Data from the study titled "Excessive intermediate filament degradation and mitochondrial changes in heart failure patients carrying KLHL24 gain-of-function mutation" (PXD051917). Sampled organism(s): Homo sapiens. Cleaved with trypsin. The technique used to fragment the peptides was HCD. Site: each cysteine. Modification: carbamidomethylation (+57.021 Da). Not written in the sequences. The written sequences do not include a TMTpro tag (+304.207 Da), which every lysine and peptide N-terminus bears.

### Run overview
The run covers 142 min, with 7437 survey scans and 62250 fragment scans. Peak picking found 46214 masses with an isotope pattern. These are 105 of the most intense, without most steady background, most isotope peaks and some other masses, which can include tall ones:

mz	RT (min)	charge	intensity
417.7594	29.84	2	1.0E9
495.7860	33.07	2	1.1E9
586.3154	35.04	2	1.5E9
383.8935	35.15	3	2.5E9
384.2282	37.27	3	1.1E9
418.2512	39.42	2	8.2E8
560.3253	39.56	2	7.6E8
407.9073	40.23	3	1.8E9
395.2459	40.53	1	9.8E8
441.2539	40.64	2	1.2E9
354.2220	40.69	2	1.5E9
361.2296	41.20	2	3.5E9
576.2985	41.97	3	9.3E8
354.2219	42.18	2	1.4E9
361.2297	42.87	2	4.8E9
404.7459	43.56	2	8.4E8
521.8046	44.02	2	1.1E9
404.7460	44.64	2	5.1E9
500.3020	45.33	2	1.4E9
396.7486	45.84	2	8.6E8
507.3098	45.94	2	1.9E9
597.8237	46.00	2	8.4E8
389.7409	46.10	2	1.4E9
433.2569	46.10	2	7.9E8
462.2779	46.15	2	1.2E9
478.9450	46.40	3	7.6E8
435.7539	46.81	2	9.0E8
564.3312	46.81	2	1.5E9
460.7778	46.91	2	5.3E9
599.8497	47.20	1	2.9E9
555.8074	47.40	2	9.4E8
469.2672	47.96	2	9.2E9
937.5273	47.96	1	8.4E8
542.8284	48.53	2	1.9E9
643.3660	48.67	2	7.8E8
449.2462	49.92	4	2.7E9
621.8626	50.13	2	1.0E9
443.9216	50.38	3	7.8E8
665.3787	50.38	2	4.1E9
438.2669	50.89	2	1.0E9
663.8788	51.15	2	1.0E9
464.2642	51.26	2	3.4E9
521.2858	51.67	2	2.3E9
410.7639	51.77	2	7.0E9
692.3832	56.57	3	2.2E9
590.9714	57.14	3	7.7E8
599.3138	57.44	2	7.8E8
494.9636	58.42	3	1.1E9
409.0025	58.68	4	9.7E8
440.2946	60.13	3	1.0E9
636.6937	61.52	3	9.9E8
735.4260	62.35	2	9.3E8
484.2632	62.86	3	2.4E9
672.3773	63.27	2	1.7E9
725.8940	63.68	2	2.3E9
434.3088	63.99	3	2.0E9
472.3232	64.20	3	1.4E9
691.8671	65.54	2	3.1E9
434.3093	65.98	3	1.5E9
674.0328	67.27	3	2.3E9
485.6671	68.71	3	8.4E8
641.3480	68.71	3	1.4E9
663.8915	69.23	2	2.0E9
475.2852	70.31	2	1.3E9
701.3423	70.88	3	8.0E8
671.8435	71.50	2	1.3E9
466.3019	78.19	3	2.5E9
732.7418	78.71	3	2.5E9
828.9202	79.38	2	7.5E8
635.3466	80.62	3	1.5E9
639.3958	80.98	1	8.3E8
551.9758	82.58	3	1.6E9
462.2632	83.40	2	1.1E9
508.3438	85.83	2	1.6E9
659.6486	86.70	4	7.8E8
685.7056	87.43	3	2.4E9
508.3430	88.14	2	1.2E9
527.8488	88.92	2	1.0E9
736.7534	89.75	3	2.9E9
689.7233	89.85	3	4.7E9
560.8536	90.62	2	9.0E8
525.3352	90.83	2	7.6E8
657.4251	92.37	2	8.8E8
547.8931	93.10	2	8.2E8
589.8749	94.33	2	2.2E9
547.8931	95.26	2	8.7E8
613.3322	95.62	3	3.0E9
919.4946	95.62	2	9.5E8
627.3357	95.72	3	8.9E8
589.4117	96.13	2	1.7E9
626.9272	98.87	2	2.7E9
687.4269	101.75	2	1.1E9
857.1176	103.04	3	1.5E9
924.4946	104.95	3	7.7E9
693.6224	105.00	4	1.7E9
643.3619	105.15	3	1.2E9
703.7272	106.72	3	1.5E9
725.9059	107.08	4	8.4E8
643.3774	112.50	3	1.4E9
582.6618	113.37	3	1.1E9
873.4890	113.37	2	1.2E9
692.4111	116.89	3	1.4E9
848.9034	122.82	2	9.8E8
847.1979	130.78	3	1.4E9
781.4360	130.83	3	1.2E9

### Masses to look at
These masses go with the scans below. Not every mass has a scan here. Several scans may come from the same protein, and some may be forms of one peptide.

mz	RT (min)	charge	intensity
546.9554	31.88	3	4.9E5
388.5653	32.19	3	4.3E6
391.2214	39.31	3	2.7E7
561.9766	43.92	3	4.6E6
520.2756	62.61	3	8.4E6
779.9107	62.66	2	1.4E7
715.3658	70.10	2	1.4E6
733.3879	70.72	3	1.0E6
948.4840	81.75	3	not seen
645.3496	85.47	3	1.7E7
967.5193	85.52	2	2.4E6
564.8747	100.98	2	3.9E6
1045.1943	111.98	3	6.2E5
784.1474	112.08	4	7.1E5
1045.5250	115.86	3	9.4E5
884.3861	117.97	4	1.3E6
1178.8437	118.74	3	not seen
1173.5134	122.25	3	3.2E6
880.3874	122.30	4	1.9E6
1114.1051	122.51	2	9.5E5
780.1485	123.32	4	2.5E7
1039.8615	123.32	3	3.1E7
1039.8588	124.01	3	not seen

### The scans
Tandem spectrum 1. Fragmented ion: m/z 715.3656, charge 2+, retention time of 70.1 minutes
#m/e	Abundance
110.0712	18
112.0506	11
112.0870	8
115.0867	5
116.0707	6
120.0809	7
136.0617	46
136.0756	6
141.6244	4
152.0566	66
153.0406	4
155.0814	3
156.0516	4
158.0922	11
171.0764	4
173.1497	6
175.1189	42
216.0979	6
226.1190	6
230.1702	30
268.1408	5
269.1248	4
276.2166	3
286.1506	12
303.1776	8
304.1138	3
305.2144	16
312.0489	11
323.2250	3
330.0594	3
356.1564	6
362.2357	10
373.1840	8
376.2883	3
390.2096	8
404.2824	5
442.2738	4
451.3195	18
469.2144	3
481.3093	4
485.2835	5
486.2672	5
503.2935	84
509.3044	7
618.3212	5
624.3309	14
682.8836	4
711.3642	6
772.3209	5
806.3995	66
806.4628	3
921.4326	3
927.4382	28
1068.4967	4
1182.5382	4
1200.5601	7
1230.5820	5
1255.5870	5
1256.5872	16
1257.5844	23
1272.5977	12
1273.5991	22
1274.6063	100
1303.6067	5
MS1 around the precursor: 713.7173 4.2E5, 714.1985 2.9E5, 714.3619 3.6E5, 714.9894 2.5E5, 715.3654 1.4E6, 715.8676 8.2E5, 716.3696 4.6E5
Assignment: GFDSTDLSQR, 0.99
Explained peaks: y4 at 503.29; y7 at 806.40; y1 at 175.12; b6 at 927.44; cleaved tag at 305.21; b3 at 624.33; y2-NH3 at 286.15; y1-NH3 at 158.09; b1 at 362.24; y3-NH3 at 373.18; y3 at 390.21; y2 at 303.18; Imm-R-NH3 at 112.09; b2 at 509.30; Imm-F at 120.08; b4 at 711.36; y5 at 618.32; y4-H2O at 485.28; y4-NH3 at 486.27; a2 at 481.31; y9 at 1068.50; y8 at 921.43; DST internal at 304.11

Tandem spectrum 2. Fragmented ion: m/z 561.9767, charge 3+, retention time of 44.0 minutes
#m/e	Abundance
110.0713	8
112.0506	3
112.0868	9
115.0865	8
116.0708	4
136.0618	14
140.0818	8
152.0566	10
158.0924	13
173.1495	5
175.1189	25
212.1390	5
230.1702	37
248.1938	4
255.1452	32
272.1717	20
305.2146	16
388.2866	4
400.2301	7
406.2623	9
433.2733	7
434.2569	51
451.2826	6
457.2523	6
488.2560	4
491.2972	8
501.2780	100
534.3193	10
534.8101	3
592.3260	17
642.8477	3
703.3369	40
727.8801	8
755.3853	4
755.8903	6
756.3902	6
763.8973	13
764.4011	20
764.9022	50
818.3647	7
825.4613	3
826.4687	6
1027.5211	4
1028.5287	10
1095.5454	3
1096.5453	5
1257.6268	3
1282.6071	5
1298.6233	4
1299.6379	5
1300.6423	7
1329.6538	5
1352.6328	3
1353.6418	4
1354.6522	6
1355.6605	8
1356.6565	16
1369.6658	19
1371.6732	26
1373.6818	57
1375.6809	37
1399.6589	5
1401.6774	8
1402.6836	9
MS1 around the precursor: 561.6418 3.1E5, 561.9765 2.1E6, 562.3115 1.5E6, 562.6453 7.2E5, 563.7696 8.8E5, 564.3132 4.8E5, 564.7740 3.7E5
Assignment: EKDSDTQPR, 0.99
Explained peaks: y4 at 501.28; b1 at 434.26; y6 at 703.34; y2-NH3 at 255.15; y1 at 175.12; y2 at 272.17; b5^2 at 592.33; cleaved tag at 305.21; y1-NH3 at 158.09; a1 at 406.26; Imm-R-NH3 at 112.09; b3^2 at 491.30; y3 at 400.23; y7 at 818.36; b6^2 at 642.85; b4^2 at 534.81

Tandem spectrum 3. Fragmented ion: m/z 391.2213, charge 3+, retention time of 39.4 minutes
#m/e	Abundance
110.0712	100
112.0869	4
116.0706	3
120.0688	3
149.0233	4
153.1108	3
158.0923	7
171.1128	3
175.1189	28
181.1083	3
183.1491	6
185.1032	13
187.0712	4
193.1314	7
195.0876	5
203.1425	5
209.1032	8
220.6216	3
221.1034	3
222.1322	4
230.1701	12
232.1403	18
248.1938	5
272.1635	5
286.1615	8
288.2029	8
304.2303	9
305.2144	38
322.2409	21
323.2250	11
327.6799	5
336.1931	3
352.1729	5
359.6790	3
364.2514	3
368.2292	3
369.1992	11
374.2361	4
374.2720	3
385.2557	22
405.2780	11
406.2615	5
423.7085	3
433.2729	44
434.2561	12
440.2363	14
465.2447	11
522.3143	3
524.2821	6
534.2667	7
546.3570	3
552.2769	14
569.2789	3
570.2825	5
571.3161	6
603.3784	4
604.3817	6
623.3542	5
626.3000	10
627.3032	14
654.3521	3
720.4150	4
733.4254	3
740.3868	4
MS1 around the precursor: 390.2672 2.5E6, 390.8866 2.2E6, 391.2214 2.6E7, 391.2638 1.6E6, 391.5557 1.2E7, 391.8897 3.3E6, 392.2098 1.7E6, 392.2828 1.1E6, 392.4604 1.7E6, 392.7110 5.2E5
Assignment: QLGEAHGR, 0.99
Explained peaks: Imm-H at 110.07; b1 at 433.27; cleaved tag at 305.21; y1 at 175.12; y2 at 232.14; y4 at 440.24; y3^2 at 185.10; y3 at 369.20; a1 at 405.28; y6 at 626.30; AH internal at 209.10; y1-NH3 at 158.09; HG internal at 195.09; y3-NH3 at 352.17; b3 at 603.38; GE internal at 187.07; Imm-R-NH3 at 112.09; y5 at 569.28; AH-CO internal at 181.11; b2 at 546.36; LG internal at 171.11; y4^2 at 220.62

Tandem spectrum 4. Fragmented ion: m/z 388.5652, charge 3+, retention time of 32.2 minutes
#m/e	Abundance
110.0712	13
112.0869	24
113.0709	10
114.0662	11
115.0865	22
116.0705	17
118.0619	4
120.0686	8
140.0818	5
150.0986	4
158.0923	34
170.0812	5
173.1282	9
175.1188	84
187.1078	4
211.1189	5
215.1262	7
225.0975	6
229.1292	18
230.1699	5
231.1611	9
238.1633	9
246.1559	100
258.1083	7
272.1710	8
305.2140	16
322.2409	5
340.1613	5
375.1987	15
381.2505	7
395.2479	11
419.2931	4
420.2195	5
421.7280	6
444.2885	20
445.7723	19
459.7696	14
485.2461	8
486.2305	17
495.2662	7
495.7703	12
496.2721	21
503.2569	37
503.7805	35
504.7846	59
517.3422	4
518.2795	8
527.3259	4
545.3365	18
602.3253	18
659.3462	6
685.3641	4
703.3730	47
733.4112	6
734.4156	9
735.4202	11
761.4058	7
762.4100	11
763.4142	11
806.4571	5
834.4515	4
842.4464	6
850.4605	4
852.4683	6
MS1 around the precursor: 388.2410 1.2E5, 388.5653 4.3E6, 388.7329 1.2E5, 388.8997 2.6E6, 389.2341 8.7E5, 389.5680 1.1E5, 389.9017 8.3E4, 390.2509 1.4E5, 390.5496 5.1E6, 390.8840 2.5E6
Assignment: RTVQEAR, 0.99
Explained peaks: y2 at 246.16; y1 at 175.12; y6 at 703.37; y4 at 503.26; y1-NH3 at 158.09; Imm-R-NH3 at 112.09; y5 at 602.33; y2-NH3 at 229.13; b2-NH3 at 545.34; y4-NH3 at 486.23; cleaved tag at 305.21; y3 at 375.20; b5^2 at 459.77; b4^2 at 395.25; b1^2 at 231.16; y4-H2O at 485.25; QE internal at 258.11; y6-H2O at 685.36

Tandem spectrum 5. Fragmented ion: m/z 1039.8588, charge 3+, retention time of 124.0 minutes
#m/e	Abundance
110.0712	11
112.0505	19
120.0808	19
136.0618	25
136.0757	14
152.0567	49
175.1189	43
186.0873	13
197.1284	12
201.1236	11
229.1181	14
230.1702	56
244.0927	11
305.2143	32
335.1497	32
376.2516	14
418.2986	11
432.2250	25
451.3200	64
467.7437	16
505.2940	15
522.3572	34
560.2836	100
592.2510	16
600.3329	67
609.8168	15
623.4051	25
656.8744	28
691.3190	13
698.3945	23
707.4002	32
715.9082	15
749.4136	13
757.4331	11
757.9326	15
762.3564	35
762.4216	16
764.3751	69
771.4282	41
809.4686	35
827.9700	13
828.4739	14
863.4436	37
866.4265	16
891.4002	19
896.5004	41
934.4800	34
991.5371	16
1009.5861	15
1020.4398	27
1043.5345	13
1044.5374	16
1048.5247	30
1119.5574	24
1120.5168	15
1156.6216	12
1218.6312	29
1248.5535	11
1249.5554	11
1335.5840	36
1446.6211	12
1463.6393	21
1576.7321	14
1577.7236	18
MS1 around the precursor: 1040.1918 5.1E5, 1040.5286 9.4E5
Assignment: KMESDLTQLQSEVEEAVQECR, 0.99
Explained peaks: b5^2 at 600.33; y1 at 175.12; b8^2 at 771.43; y11 at 1335.58; y6 at 762.36; cleaved tag at 305.21; b7^2 at 707.40; y2 at 335.15; b6^2 at 656.87; y8 at 1020.44; b7-H2O^2 at 698.39; y12 at 1463.64; y7 at 891.40; y13 M+1 at 1577.72; b8-H2O^2 at 762.42; y4 at 592.25; b9^2 M+1 at 828.47; y13 at 1576.73; b9^2 at 827.97; y5 at 691.32; y12-NH3 at 1446.62; y10 M+1 at 1249.56; y10 at 1248.55

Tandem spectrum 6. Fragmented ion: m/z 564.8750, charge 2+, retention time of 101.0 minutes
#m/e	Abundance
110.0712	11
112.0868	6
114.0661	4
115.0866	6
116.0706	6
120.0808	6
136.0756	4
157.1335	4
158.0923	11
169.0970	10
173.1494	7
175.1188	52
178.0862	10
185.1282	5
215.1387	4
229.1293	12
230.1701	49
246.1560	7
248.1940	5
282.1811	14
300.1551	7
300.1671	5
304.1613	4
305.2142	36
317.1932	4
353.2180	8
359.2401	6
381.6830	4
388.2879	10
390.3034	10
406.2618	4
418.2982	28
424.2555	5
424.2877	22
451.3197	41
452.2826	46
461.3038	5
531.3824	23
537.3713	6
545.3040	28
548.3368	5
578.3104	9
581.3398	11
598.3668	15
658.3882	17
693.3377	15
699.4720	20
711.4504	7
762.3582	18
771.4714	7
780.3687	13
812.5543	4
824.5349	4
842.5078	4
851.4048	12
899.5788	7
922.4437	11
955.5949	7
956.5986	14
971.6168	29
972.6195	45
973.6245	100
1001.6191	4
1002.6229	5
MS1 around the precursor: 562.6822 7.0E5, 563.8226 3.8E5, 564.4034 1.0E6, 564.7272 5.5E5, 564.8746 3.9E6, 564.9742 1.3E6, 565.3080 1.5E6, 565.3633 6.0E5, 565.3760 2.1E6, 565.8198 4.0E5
Assignment: LLPALAAR, 0.99
Explained peaks: y1 at 175.12; cleaved tag at 305.21; b1 at 418.30; b2 at 531.38; b4 at 699.47; y6 at 598.37; LPA internal at 282.18; y2-NH3 at 229.13; y1-NH3 at 158.09; y6-NH3 at 581.34; a1 at 390.30; PALA internal at 353.22; y7 at 711.45; y2 at 246.16; Imm-R-NH3 at 112.09; y3-NH3 at 300.17; PALAA internal at 424.26; y3 at 317.19; b5 at 812.55
Apparently also in the isolation window: TGDDSAALLGELAR/3 at m/z 564.97, with y3 at 359.24; y5 at 545.30; b3 at 578.31; y6 at 658.39; b4 at 693.34; y7 at 771.47; b5 at 780.37; y8 at 842.51; b6 at 851.40; b7 at 922.44

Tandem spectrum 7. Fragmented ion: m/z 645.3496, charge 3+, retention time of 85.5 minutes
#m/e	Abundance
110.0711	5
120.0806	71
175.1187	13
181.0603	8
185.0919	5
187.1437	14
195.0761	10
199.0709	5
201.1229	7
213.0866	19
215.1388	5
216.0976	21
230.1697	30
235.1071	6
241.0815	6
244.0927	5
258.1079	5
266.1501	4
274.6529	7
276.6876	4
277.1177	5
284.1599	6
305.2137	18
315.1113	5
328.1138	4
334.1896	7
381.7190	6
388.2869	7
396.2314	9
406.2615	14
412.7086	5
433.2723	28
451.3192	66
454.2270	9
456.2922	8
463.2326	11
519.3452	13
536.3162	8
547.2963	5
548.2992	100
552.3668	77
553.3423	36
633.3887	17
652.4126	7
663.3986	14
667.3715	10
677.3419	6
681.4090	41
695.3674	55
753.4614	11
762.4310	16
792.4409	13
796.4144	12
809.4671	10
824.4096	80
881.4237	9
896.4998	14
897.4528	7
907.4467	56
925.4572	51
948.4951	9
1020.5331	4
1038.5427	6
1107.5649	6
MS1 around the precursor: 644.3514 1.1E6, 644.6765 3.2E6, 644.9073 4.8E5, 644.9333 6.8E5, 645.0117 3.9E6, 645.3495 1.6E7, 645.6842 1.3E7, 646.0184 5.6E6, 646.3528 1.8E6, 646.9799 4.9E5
Assignment: QDFETLSQETK, 0.99
Explained peaks: b2 at 548.30; b4 at 824.41; y2 at 552.37; Imm-F at 120.08; y1 at 451.32; b5-H2O at 907.45; b3 at 695.37; b5 at 925.46; y3 at 681.41; b1 at 433.27; SQ internal at 216.10; cleaved tag at 305.21; TL-CO internal at 187.14; y5 at 896.50; y3-H2O at 663.40; y4-NH3 at 792.44; a4 at 796.41; a3 at 667.37; y4 at 809.47; y4-H2O^2 at 396.23; LS internal at 201.12; b6 at 1038.54; b7-H2O at 1107.56; QE internal at 258.11; TL internal at 215.14; FE internal at 277.12; y2^2 at 276.69; b6-H2O at 1020.53

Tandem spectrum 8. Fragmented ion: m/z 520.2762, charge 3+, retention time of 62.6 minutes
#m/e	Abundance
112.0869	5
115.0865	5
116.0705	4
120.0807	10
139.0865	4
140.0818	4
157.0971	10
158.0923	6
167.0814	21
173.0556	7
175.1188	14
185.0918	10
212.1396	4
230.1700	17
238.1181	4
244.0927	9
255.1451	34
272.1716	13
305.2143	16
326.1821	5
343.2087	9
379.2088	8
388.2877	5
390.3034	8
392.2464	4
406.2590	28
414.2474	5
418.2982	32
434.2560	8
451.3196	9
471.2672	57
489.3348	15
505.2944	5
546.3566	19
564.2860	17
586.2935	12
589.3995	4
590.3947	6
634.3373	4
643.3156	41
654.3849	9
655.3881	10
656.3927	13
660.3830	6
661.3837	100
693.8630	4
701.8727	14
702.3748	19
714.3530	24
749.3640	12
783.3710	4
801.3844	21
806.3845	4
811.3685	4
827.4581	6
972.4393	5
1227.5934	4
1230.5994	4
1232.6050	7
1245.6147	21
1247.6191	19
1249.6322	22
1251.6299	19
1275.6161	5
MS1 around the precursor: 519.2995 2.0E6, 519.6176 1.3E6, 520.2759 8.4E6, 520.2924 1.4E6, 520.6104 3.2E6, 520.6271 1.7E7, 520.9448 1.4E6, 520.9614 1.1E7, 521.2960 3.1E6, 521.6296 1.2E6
Assignment: LAGDPSAGDGAAPR, 0.99
Explained peaks: b4 at 661.38; y5 at 471.27; y7 at 643.32; y2-NH3 at 255.15; b1 at 418.30; y8 at 714.35; y9 at 801.38; PS-H2O internal at 167.08; b3 at 546.36; cleaved tag at 305.21; b2 at 489.33; y1 at 175.12; y2 at 272.17; y6 at 586.29; PS internal at 185.09; PS-CO internal at 157.10; y3 at 343.21; AGD internal at 244.09; a1 at 390.30; GD internal at 173.06; b6-H2O at 827.46; y1-NH3 at 158.09; Imm-R-NH3 at 112.09; y4 at 414.25; y3-NH3 at 326.18; y9-H2O at 783.37

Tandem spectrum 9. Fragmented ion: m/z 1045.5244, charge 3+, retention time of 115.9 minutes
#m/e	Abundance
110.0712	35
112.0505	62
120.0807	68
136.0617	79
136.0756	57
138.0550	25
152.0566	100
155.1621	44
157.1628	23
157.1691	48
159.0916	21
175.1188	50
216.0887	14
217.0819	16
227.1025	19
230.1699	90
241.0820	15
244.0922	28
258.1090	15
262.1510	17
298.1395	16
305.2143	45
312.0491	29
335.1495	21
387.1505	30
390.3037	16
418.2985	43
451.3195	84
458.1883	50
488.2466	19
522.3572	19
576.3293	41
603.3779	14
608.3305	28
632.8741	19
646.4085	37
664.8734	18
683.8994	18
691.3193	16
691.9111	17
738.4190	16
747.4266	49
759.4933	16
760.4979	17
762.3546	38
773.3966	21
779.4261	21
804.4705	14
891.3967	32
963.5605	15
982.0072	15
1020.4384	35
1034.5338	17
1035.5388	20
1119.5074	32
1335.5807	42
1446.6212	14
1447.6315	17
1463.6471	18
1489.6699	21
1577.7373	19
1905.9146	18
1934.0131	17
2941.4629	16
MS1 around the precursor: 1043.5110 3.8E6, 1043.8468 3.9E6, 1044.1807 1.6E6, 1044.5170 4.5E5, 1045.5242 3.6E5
Assignment: KM(ox)ESDLTQLQSEVEEAVQECR isolated at M+1, 0.98
Explained peaks: y1 at 175.12; cleaved tag at 305.21; y11 at 1335.58; y6 at 762.35; y8 at 1020.44; y7 at 891.40; y9 at 1119.51; b5^2 at 608.33; y2 at 335.15; b8^2 at 779.43; b6^2 at 664.87; y12 at 1463.65; y12-NH3 M+1 at 1447.63; y5 at 691.32; b20-H2O at 2941.46; y12-NH3 at 1446.62

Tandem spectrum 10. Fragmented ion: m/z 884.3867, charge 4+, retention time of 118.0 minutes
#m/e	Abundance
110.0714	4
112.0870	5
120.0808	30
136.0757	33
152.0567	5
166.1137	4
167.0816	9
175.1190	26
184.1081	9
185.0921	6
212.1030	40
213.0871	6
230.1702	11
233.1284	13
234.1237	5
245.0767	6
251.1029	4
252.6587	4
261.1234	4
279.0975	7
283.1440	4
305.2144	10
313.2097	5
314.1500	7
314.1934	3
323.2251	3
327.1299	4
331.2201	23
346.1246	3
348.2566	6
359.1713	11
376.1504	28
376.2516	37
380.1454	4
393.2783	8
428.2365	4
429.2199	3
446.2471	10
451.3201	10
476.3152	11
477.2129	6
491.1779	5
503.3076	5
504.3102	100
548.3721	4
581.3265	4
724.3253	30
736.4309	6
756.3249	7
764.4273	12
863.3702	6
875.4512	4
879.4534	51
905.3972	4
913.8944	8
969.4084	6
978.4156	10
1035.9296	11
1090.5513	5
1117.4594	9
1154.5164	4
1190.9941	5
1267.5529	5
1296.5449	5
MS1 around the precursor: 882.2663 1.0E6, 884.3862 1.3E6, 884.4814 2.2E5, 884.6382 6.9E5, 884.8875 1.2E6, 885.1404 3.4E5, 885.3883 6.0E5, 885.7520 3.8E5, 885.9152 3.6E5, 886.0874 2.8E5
Assignment: AQPYDPNFYDETYDYGGFTMM(ox)FDDRR, 0.45; else AQPYDPNFYDETYDYGGFTM(ox)MFDDRR, 0.45
Explained peaks (best match): b2 at 504.31; b5 at 879.45; PN internal at 212.10; b1 at 376.25; Imm-Y at 136.08; y12-CH4SO^2 at 724.33; Imm-F at 120.08; PYD internal at 376.15; y1 at 175.12; y2 at 331.22; PY-CO internal at 233.13; b4 at 764.43; PNF internal at 359.17; a2 at 476.32; cleaved tag at 305.21; y3 at 446.25; PN-CO internal at 184.11; y12^2 at 756.32; YD internal at 279.10; DE internal at 245.08; a4 at 736.43; DP internal at 213.09; a1 at 348.26; DP-CO internal at 185.09; y2-H2O at 313.21; b7 at 1090.55; Imm-R-NH3 at 112.09; YD-CO internal at 251.10; y2^2 at 166.11; TYD internal at 380.15; y3-H2O at 428.24; PY internal at 261.12; DPN internal at 327.13; DET internal at 346.12; y3-NH3 at 429.22; y2-NH3 at 314.19

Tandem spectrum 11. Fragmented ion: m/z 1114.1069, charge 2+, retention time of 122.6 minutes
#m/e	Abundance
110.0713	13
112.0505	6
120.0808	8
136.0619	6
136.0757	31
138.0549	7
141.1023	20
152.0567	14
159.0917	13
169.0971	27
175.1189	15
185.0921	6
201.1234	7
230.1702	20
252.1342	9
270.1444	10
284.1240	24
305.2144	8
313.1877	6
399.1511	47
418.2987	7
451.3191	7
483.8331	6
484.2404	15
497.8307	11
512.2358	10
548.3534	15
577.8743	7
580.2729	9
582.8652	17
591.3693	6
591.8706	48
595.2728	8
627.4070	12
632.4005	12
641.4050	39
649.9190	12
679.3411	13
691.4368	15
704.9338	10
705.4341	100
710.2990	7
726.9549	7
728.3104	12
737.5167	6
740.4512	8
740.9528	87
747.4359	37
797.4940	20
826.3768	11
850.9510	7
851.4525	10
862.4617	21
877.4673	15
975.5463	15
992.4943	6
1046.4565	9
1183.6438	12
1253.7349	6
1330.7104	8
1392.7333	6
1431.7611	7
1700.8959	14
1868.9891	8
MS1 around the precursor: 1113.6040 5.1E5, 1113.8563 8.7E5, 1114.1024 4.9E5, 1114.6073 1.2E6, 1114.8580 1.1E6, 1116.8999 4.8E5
Assignment: not identified

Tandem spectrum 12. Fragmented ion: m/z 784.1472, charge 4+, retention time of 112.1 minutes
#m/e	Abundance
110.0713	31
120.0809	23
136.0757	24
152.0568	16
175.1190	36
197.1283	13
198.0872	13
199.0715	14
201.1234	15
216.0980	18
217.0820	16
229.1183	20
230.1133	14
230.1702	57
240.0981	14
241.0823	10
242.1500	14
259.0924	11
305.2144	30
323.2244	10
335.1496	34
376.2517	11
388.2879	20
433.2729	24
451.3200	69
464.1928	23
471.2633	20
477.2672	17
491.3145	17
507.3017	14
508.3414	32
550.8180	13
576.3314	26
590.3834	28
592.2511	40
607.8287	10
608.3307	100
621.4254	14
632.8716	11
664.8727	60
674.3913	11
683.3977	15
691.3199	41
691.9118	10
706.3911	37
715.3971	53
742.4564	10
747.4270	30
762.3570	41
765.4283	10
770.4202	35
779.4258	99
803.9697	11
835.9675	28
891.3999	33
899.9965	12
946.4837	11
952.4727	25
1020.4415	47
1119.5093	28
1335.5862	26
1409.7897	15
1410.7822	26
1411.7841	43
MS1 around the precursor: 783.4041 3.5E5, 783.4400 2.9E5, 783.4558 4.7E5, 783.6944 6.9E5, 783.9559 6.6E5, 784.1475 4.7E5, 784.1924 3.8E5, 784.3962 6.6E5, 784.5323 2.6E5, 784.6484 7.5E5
Compared with scan 5, this peptide measures about 16.01 Da heavier. Recurring here: scan 5's y1, y2, y4, y5, y6, y7, y8 and y11. Shifted by that mass, divided by the ion's charge: scan 5's b5^2 to 608.33, b6^2 to 664.87, b7^2 to 715.40, b8^2 to 779.43, b9^2 to 835.97.
Assignment: KM(ox)ESDLTQLQSEVEEAVQECR, 0.99
Explained peaks: b5^2 at 608.33; b8^2 at 779.43; b6^2 at 664.87; b7^2 at 715.40; y8 at 1020.44; b7-H2O at 1411.78; y6 at 762.36; y5 at 691.32; y4 at 592.25; b7-H2O^2 at 706.39; y1 at 175.12; b8-H2O^2 at 770.42; y2 at 335.15; y7 at 891.40; cleaved tag at 305.21; y9 at 1119.51; b9^2 at 835.97; y11 at 1335.59; y3 at 464.19; DL internal at 229.12; QS internal at 216.10; ES internal at 217.08; DL-CO internal at 201.12; ES-H2O internal at 199.07; QL internal at 242.15; b3^2 at 507.30; TQ internal at 230.11; b4^2 at 550.82; QS-H2O internal at 198.09; b10^2 at 900.00; EE internal at 259.09; EE-H2O internal at 241.08

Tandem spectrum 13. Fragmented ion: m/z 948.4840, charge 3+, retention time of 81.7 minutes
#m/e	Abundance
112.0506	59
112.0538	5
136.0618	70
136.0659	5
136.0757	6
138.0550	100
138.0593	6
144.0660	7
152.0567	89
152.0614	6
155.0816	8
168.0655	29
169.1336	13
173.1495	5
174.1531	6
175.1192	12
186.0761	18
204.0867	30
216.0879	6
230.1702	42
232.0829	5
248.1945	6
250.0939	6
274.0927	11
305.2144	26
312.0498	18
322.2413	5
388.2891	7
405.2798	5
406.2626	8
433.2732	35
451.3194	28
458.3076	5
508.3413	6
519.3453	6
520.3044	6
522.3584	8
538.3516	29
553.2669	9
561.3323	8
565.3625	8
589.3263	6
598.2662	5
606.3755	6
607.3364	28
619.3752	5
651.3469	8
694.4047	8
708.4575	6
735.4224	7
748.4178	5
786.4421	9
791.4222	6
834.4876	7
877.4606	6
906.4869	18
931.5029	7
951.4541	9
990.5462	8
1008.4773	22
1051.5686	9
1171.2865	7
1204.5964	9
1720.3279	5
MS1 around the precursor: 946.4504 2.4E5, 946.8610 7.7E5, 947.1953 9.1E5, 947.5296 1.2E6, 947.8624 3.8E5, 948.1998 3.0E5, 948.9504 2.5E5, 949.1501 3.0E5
Assignment: QSSPSCGPVAETSSIGNGDGISK, 0.99
Explained peaks: b1 at 433.27; y2 at 538.35; y1 at 451.32; b3 at 607.34; cleaved tag at 305.21; b7 at 1008.48; y8 at 1051.57; b6 at 951.45; b9 at 1204.60; y4 at 708.46; b5 at 791.42; b2 at 520.30; b3-H2O at 589.33; PSCGPV internal at 598.27; a1 at 405.28

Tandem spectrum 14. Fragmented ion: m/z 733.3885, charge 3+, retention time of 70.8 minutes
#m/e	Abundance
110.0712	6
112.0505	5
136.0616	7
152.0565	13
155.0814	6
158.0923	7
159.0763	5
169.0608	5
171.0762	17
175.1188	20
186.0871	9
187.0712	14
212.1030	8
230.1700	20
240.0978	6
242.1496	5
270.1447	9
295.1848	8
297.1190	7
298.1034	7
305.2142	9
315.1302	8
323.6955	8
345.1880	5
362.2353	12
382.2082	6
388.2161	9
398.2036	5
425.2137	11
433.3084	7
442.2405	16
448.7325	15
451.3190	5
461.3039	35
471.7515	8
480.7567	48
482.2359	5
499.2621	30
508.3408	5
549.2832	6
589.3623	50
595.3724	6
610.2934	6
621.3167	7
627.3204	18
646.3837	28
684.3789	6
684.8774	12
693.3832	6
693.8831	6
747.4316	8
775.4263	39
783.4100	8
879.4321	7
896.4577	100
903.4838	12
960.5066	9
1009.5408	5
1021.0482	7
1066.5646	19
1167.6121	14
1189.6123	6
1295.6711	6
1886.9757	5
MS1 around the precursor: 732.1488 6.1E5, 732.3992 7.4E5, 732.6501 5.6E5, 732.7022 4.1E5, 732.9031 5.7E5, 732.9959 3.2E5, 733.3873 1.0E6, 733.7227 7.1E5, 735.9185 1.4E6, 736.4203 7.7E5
Assignment: GVQGEQGATGLP(ox)GVQGPP(ox)GR, 0.75
Explained peaks: y9 at 896.46; b3 at 589.36; b5 at 775.43; b2 at 461.30; y5 at 499.26; b4 at 646.38; y1 at 175.12; y11 at 1066.56; y6 at 627.32; P(ox)G internal at 171.08; y4 at 442.24; y9^2 at 448.73; y12 at 1167.61; GE internal at 187.07; b6 at 903.48; b1 at 362.24; y4-NH3 at 425.21; P(ox)GV internal at 270.14; b7 at 960.51; QG internal at 186.09; cleaved tag at 305.21; a5 at 747.43; y8 at 783.41; QGE internal at 315.13; y9-NH3 at 879.43; QGE-H2O internal at 297.12; y1-NH3 at 158.09; a2 at 433.31; y6-NH3 at 610.29; b10 at 1189.61; GP internal at 155.08; VQGP internal at 382.21; y14 at 1295.67; y10 at 1009.54; P(ox)GVQ internal at 398.20; y3 at 345.19; TG internal at 159.08; y5-NH3 at 482.24; GE-H2O internal at 169.06

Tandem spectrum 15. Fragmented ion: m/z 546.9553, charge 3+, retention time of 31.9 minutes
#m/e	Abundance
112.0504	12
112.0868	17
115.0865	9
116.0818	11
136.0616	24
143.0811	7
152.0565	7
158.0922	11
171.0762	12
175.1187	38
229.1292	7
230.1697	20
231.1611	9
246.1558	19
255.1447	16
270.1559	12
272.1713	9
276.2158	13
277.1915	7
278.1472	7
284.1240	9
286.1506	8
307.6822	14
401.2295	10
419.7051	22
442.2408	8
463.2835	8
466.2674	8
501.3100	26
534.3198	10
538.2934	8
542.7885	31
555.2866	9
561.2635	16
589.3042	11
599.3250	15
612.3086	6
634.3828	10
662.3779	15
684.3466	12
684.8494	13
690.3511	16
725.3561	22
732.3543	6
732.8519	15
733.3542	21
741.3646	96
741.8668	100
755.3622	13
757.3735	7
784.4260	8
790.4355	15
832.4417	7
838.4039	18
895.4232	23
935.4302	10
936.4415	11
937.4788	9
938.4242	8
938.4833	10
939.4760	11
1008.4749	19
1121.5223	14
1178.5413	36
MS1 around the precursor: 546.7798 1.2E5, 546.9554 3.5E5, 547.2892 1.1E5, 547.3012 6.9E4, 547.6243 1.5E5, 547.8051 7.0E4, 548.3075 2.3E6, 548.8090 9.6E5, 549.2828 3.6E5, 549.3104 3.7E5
Assignment: RGP(ox)P(ox)GP(ox)P(ox)GP(ox)P(ox)GPR, 0.75
Explained peaks: y1 at 175.12; y12 at 1178.54; b8^2 at 542.79; b2-NH3 at 501.31; y9 at 895.42; y7 at 725.36; y8^2 at 419.71; y10 at 1008.47; y8 at 838.40; Imm-R-NH3 at 112.09; y2-NH3 at 255.14; y11^2 at 561.26; b3-NH3^2 at 307.68; y11 at 1121.52; b11^2 M+1 at 684.85; b11^2 at 684.35; y1-NH3 at 158.09; b5^2 at 401.23; b1^2 at 231.16; y2 at 272.17; GP(ox)P(ox) internal at 284.12; y5 at 555.29; b5-NH3 at 784.43; y4 at 442.24; y5^2 at 278.15; y6 at 612.31

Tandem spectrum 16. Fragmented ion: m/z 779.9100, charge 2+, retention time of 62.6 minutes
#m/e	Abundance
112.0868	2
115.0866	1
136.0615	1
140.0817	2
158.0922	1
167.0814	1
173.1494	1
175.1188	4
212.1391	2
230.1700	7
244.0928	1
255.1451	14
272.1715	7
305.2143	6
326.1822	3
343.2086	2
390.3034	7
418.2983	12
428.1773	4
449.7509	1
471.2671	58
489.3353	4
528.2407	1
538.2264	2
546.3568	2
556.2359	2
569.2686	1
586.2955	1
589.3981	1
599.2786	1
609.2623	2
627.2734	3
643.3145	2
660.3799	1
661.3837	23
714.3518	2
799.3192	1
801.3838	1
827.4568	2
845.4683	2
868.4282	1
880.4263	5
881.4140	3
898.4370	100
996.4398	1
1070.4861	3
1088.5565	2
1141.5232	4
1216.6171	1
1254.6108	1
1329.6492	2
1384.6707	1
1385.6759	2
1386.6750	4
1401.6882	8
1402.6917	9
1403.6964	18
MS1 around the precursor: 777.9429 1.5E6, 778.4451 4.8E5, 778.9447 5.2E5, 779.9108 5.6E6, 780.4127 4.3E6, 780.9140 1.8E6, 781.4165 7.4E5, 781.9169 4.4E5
The same neutral mass as scan 8, at another charge and at about the same time. The peaks in common include that scan's y1, y2, y3, y5, y6, y7, y8 and y9.
Assignment: LAGDPSAGDGAAPR, 0.99
Explained peaks: y10 at 898.44; y5 at 471.27; b4 at 661.38; y2-NH3 at 255.15; b1 at 418.30; a1 at 390.30; y2 at 272.17; cleaved tag at 305.21; y10-H2O at 880.43; y13 at 1141.52; b2 at 489.34; PSAGD internal at 428.18; y1 at 175.12; y10-NH3 at 881.41; y3-NH3 at 326.18; y12 at 1070.49; y7 at 643.31; y3 at 343.21; y8 at 714.35; b9 at 1088.56; b3 at 546.36; b6 at 845.47; Imm-R-NH3 at 112.09; b6-H2O at 827.46; y6 at 586.30; y1-NH3 at 158.09; y6-NH3 at 569.27; AGD internal at 244.09; y9 at 801.38; b11 at 1216.62; y11-NH3 at 996.44

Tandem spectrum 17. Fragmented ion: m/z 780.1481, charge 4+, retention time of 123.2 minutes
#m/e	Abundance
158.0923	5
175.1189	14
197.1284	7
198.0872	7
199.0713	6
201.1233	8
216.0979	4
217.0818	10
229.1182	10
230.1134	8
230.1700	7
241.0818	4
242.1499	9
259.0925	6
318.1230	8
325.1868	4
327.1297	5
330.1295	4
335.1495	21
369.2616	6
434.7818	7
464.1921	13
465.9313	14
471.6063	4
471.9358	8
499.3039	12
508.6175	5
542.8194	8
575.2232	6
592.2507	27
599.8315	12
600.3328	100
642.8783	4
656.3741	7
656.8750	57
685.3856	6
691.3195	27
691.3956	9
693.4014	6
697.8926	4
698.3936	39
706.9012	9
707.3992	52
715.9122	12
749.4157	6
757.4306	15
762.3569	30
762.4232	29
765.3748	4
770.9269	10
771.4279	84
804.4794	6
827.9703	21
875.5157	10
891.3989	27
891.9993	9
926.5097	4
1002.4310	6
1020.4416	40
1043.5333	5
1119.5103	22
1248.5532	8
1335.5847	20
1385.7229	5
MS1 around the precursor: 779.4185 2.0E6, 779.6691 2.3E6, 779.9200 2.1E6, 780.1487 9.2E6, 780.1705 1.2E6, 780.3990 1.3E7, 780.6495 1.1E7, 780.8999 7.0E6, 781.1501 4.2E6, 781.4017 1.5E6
Same neutral mass as scan 5, in a different charge state. Recurring here: scan 5's y2, y4, y5, y6, y7, y8, y10 and y11.
Assignment: KMESDLTQLQSEVEEAVQECR, 0.99
Explained peaks: b5^2 at 600.33; b8^2 at 771.43; b6^2 at 656.88; b7^2 at 707.40; y8 at 1020.44; b7-H2O^2 at 698.39; y6 at 762.36; b8-H2O^2 at 762.42; y4 at 592.25; y5 at 691.32; y7 at 891.40; y9 at 1119.51; b9^2 at 827.97; y2 at 335.15; y11 at 1335.58; y1 at 175.12; y3 at 464.19; b3^2 at 499.30; ES internal at 217.08; DL internal at 229.12; b10^2 at 892.00; QL internal at 242.15; b4^2 at 542.82; TQ internal at 230.11; DL-CO internal at 201.12; y10 at 1248.55; y2-NH3 at 318.12; b2^2 at 434.78; QS-H2O internal at 198.09; y4-NH3 at 575.22; ES-H2O internal at 199.07; EE internal at 259.09; y8-H2O at 1002.43; b1^2 at 369.26; y1-NH3 at 158.09; EEA internal at 330.13; b11-H2O^2 at 926.51; QS internal at 216.10; EE-H2O internal at 241.08
Apparently also in the isolation window: LSDALAVEDDQVAPVPLNVVETSSSVR/4 at m/z 779.42, with b4 at 691.40; y7 at 765.37; b5 at 804.48; b6 at 875.52

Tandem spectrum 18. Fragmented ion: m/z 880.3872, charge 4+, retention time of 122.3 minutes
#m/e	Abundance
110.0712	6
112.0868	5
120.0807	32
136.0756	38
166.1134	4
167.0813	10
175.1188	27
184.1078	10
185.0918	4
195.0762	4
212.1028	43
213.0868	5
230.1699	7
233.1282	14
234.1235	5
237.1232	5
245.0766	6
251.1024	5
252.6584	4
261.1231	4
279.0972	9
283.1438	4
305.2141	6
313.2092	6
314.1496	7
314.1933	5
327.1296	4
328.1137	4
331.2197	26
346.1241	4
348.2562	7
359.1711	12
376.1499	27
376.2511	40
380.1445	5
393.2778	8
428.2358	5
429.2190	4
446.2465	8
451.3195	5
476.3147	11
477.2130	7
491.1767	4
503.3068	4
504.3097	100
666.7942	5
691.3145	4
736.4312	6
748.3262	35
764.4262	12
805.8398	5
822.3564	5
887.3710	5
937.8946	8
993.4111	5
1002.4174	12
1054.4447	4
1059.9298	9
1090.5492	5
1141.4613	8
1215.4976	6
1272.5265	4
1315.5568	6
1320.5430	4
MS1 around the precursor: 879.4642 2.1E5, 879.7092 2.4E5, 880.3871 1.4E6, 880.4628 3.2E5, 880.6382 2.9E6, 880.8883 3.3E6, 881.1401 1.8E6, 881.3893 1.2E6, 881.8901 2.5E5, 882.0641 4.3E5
Assignment: AQPYDPNFYDETYDYGGFTMMFDDRR, 0.99
Explained peaks: b2 at 504.31; PN internal at 212.10; b1 at 376.25; Imm-Y at 136.08; y12^2 at 748.33; Imm-F at 120.08; PYD internal at 376.15; y1 at 175.12; y2 at 331.22; PY-CO internal at 233.13; PNF internal at 359.17; b4 at 764.43; y16^2 at 1002.42; a2 at 476.31; PN-CO internal at 184.11; y17^2 at 1059.93; YD internal at 279.10; y15^2 at 937.89; y3 at 446.25; y18^2 at 1141.46; a1 at 348.26; cleaved tag at 305.21; y11-NH3 at 1315.56; y2-H2O at 313.21; DE internal at 245.08; a4 at 736.43; y16-H2O^2 at 993.41; Imm-R-NH3 at 112.09; y14^2 at 887.37; DP internal at 213.09; y13^2 at 805.84; y2-NH3 at 314.19; YD-CO internal at 251.10; TYD internal at 380.14; y11^2 at 666.79; b7 at 1090.55; y3-H2O at 428.24; y6-NH3 at 822.36; y2^2 at 166.11; DPN internal at 327.13; y8-NH3 at 1054.44; DET internal at 346.12; DET-H2O internal at 328.11; PY internal at 261.12; y3-NH3 at 429.22; DP-CO internal at 185.09; y5-NH3 at 691.31; y21^2 at 1320.54

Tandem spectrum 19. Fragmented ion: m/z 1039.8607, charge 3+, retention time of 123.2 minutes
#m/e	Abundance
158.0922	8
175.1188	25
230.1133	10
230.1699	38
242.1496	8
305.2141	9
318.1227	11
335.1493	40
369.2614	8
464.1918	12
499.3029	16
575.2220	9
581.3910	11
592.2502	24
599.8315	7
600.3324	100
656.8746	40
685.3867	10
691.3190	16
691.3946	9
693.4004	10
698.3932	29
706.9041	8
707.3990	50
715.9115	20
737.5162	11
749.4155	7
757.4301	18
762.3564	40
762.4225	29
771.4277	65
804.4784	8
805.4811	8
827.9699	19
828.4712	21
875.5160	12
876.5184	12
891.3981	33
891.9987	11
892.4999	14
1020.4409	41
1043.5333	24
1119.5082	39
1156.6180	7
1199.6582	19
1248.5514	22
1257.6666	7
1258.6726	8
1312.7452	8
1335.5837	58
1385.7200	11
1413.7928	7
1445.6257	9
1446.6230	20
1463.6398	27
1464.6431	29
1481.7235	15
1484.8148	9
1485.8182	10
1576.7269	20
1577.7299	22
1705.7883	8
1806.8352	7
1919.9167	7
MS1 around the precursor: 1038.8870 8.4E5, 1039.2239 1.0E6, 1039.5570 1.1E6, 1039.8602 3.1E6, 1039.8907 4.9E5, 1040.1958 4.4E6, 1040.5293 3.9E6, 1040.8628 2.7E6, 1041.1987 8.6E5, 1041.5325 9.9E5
The same neutral mass as scan 17, at another charge and at about the same time. Shared peaks include that scan's y4, y5, y6, y7, y8, y9, y10 and y11.
Assignment: KMESDLTQLQSEVEEAVQECR, 0.99
Explained peaks: b5^2 at 600.33; b8^2 at 771.43; y11 at 1335.58; b7^2 at 707.40; y8 at 1020.44; y6 at 762.36; y2 at 335.15; b6^2 at 656.87; y9 at 1119.51; y7 at 891.40; y12 M+1 at 1464.64; b8-H2O^2 at 762.42; b7-H2O^2 at 698.39; y12 at 1463.64; y1 at 175.12; y4 at 592.25; y13 M+1 at 1577.73; y10 at 1248.55; b9^2 M+1 at 828.47; y12-NH3 at 1446.62; y13 at 1576.73; b9^2 at 827.97; b5 at 1199.66; b3^2 at 499.30; y5 at 691.32; b10^2 M+1 at 892.50; y3 at 464.19; b1 at 737.52; y2-NH3 at 318.12; b10^2 at 892.00; TQ internal at 230.11; cleaved tag at 305.21; y4-NH3 at 575.22; y12-H2O at 1445.63; b6 at 1312.75; y1-NH3 at 158.09; b1^2 at 369.26; QL internal at 242.15; b7 at 1413.79

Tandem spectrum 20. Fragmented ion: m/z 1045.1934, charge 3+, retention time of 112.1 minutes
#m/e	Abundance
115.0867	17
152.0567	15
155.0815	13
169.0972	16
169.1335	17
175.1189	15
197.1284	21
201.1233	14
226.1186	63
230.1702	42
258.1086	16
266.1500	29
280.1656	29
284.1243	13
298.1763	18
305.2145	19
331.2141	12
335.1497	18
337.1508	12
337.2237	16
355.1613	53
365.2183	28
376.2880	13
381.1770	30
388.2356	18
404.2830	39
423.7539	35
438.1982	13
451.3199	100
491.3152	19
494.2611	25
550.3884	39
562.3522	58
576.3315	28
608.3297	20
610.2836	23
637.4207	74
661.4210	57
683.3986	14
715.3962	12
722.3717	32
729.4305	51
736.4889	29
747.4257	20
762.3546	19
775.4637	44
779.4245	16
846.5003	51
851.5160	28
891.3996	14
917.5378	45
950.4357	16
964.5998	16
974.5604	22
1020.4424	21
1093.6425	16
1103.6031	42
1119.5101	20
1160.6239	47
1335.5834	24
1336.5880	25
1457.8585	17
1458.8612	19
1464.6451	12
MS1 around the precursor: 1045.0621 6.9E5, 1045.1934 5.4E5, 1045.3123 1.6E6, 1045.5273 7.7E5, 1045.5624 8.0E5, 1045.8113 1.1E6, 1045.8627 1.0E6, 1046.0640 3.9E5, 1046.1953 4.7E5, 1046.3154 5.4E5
The same neutral mass as scan 12, at another charge and at about the same time. Shared peaks include that scan's b8^2, y1, y2, y6, y7, y8, y9 and y11.
Assignment: KM(ox)ESDLTQLQSEVEEAVQECR, 0.90
Explained peaks: y11 M+1 at 1336.59; y11 at 1335.58; y8 at 1020.44; y9 at 1119.51; b5^2 at 608.33; cleaved tag at 305.21; y6 at 762.35; y2 at 335.15; b8^2 at 779.42; y1 at 175.12; y7 at 891.40; b7^2 at 715.40

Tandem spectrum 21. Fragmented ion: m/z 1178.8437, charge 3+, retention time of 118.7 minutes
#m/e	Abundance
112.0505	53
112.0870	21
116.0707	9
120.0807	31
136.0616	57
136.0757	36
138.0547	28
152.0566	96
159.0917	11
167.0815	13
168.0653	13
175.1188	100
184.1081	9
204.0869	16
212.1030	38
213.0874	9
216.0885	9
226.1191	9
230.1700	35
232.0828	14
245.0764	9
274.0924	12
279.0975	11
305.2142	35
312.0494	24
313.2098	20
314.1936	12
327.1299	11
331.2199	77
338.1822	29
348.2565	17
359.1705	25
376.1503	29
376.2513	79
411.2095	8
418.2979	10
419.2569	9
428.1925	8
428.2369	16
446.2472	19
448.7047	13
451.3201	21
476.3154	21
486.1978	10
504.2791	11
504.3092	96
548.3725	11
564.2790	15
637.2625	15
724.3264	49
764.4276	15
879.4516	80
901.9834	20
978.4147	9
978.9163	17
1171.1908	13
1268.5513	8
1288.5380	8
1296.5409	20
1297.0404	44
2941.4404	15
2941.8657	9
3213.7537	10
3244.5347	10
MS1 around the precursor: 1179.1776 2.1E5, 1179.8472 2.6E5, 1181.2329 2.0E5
Relative to scan 18, this peptide measures about 15.99 Da heavier. The peaks in common include that scan's b1, b2, b4, y1, y2 and y3.
Assignment: AQPYDPNFYDETYDYGGFTMM(ox)FDDRR, 0.65; else AQPYDPNFYDETYDYGGFTM(ox)MFDDRR, 0.25
Explained peaks (best match): y1 at 175.12; b2 at 504.31; b5 at 879.45; b1 at 376.25; y2 at 331.22; Imm-Y at 136.08; cleaved tag at 305.21; Imm-F at 120.08; PYD internal at 376.15; PNF internal at 359.17; Imm-R-NH3 at 112.09; a2 at 476.32; y2-H2O at 313.21; y3 at 446.25; a1 at 348.26; y3-H2O at 428.24; b4 at 764.43; PNFYD internal at 637.26; y2-NH3 at 314.19; DPN internal at 327.13; y6^2 at 428.19

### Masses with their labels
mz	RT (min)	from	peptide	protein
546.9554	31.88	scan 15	RGP(ox)P(ox)GP(ox)P(ox)GP(ox)P(ox)GPR (uncertain)	COL9A1 (or a close relative), if the peptide is right
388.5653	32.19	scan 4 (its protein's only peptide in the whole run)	RTVQEAR	TP53RK (rests on one peptide)
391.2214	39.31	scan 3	QLGEAHGR	EEA1
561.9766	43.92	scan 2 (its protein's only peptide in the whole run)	EKDSDTQPR	SDK2 (rests on one peptide)
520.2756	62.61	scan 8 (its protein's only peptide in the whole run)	LAGDPSAGDGAAPR	PDXP (rests on one peptide)
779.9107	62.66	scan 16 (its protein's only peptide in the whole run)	LAGDPSAGDGAAPR	PDXP (rests on one peptide)
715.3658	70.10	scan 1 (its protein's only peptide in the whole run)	GFDSTDLSQR	FREM1 (rests on one peptide)
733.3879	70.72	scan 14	GVQGEQGATGLP(ox)GVQGPP(ox)GR (uncertain)	COL9A1, if the peptide is right
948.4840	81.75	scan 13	QSSPSCGPVAETSSIGNGDGISK	MAP4K5
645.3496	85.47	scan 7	QDFETLSQETK	EEA1
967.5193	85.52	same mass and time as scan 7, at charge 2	QDFETLSQETK	EEA1
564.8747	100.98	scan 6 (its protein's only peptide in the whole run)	LLPALAAR	NOTCH1 (or a close relative) (rests on one peptide)
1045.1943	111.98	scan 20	KM(ox)ESDLTQLQSEVEEAVQECR	MYH6
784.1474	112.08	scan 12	KM(ox)ESDLTQLQSEVEEAVQECR	MYH6
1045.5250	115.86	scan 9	KM(ox)ESDLTQLQSEVEEAVQECR isolated at M+1	MYH6
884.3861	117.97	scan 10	AQPYDPNFYDETYDYGGFTMM(ox)FDDRR (site uncertain)	HNRNPK
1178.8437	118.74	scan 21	AQPYDPNFYDETYDYGGFTMM(ox)FDDRR (site uncertain)	HNRNPK
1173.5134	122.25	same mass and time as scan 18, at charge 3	AQPYDPNFYDETYDYGGFTMMFDDRR	HNRNPK
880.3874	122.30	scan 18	AQPYDPNFYDETYDYGGFTMMFDDRR	HNRNPK
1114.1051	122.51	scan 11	unlabelled	-
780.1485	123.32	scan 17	KMESDLTQLQSEVEEAVQECR	MYH6
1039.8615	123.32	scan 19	KMESDLTQLQSEVEEAVQECR	MYH6
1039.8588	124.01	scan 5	KMESDLTQLQSEVEEAVQECR	MYH6

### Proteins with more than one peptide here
- Scans 3 and 7: 2 peptides of Early endosome antigen 1 (EEA1, Q15075). These scans cover residues 429-436 and 814-824 of its 1411 residues.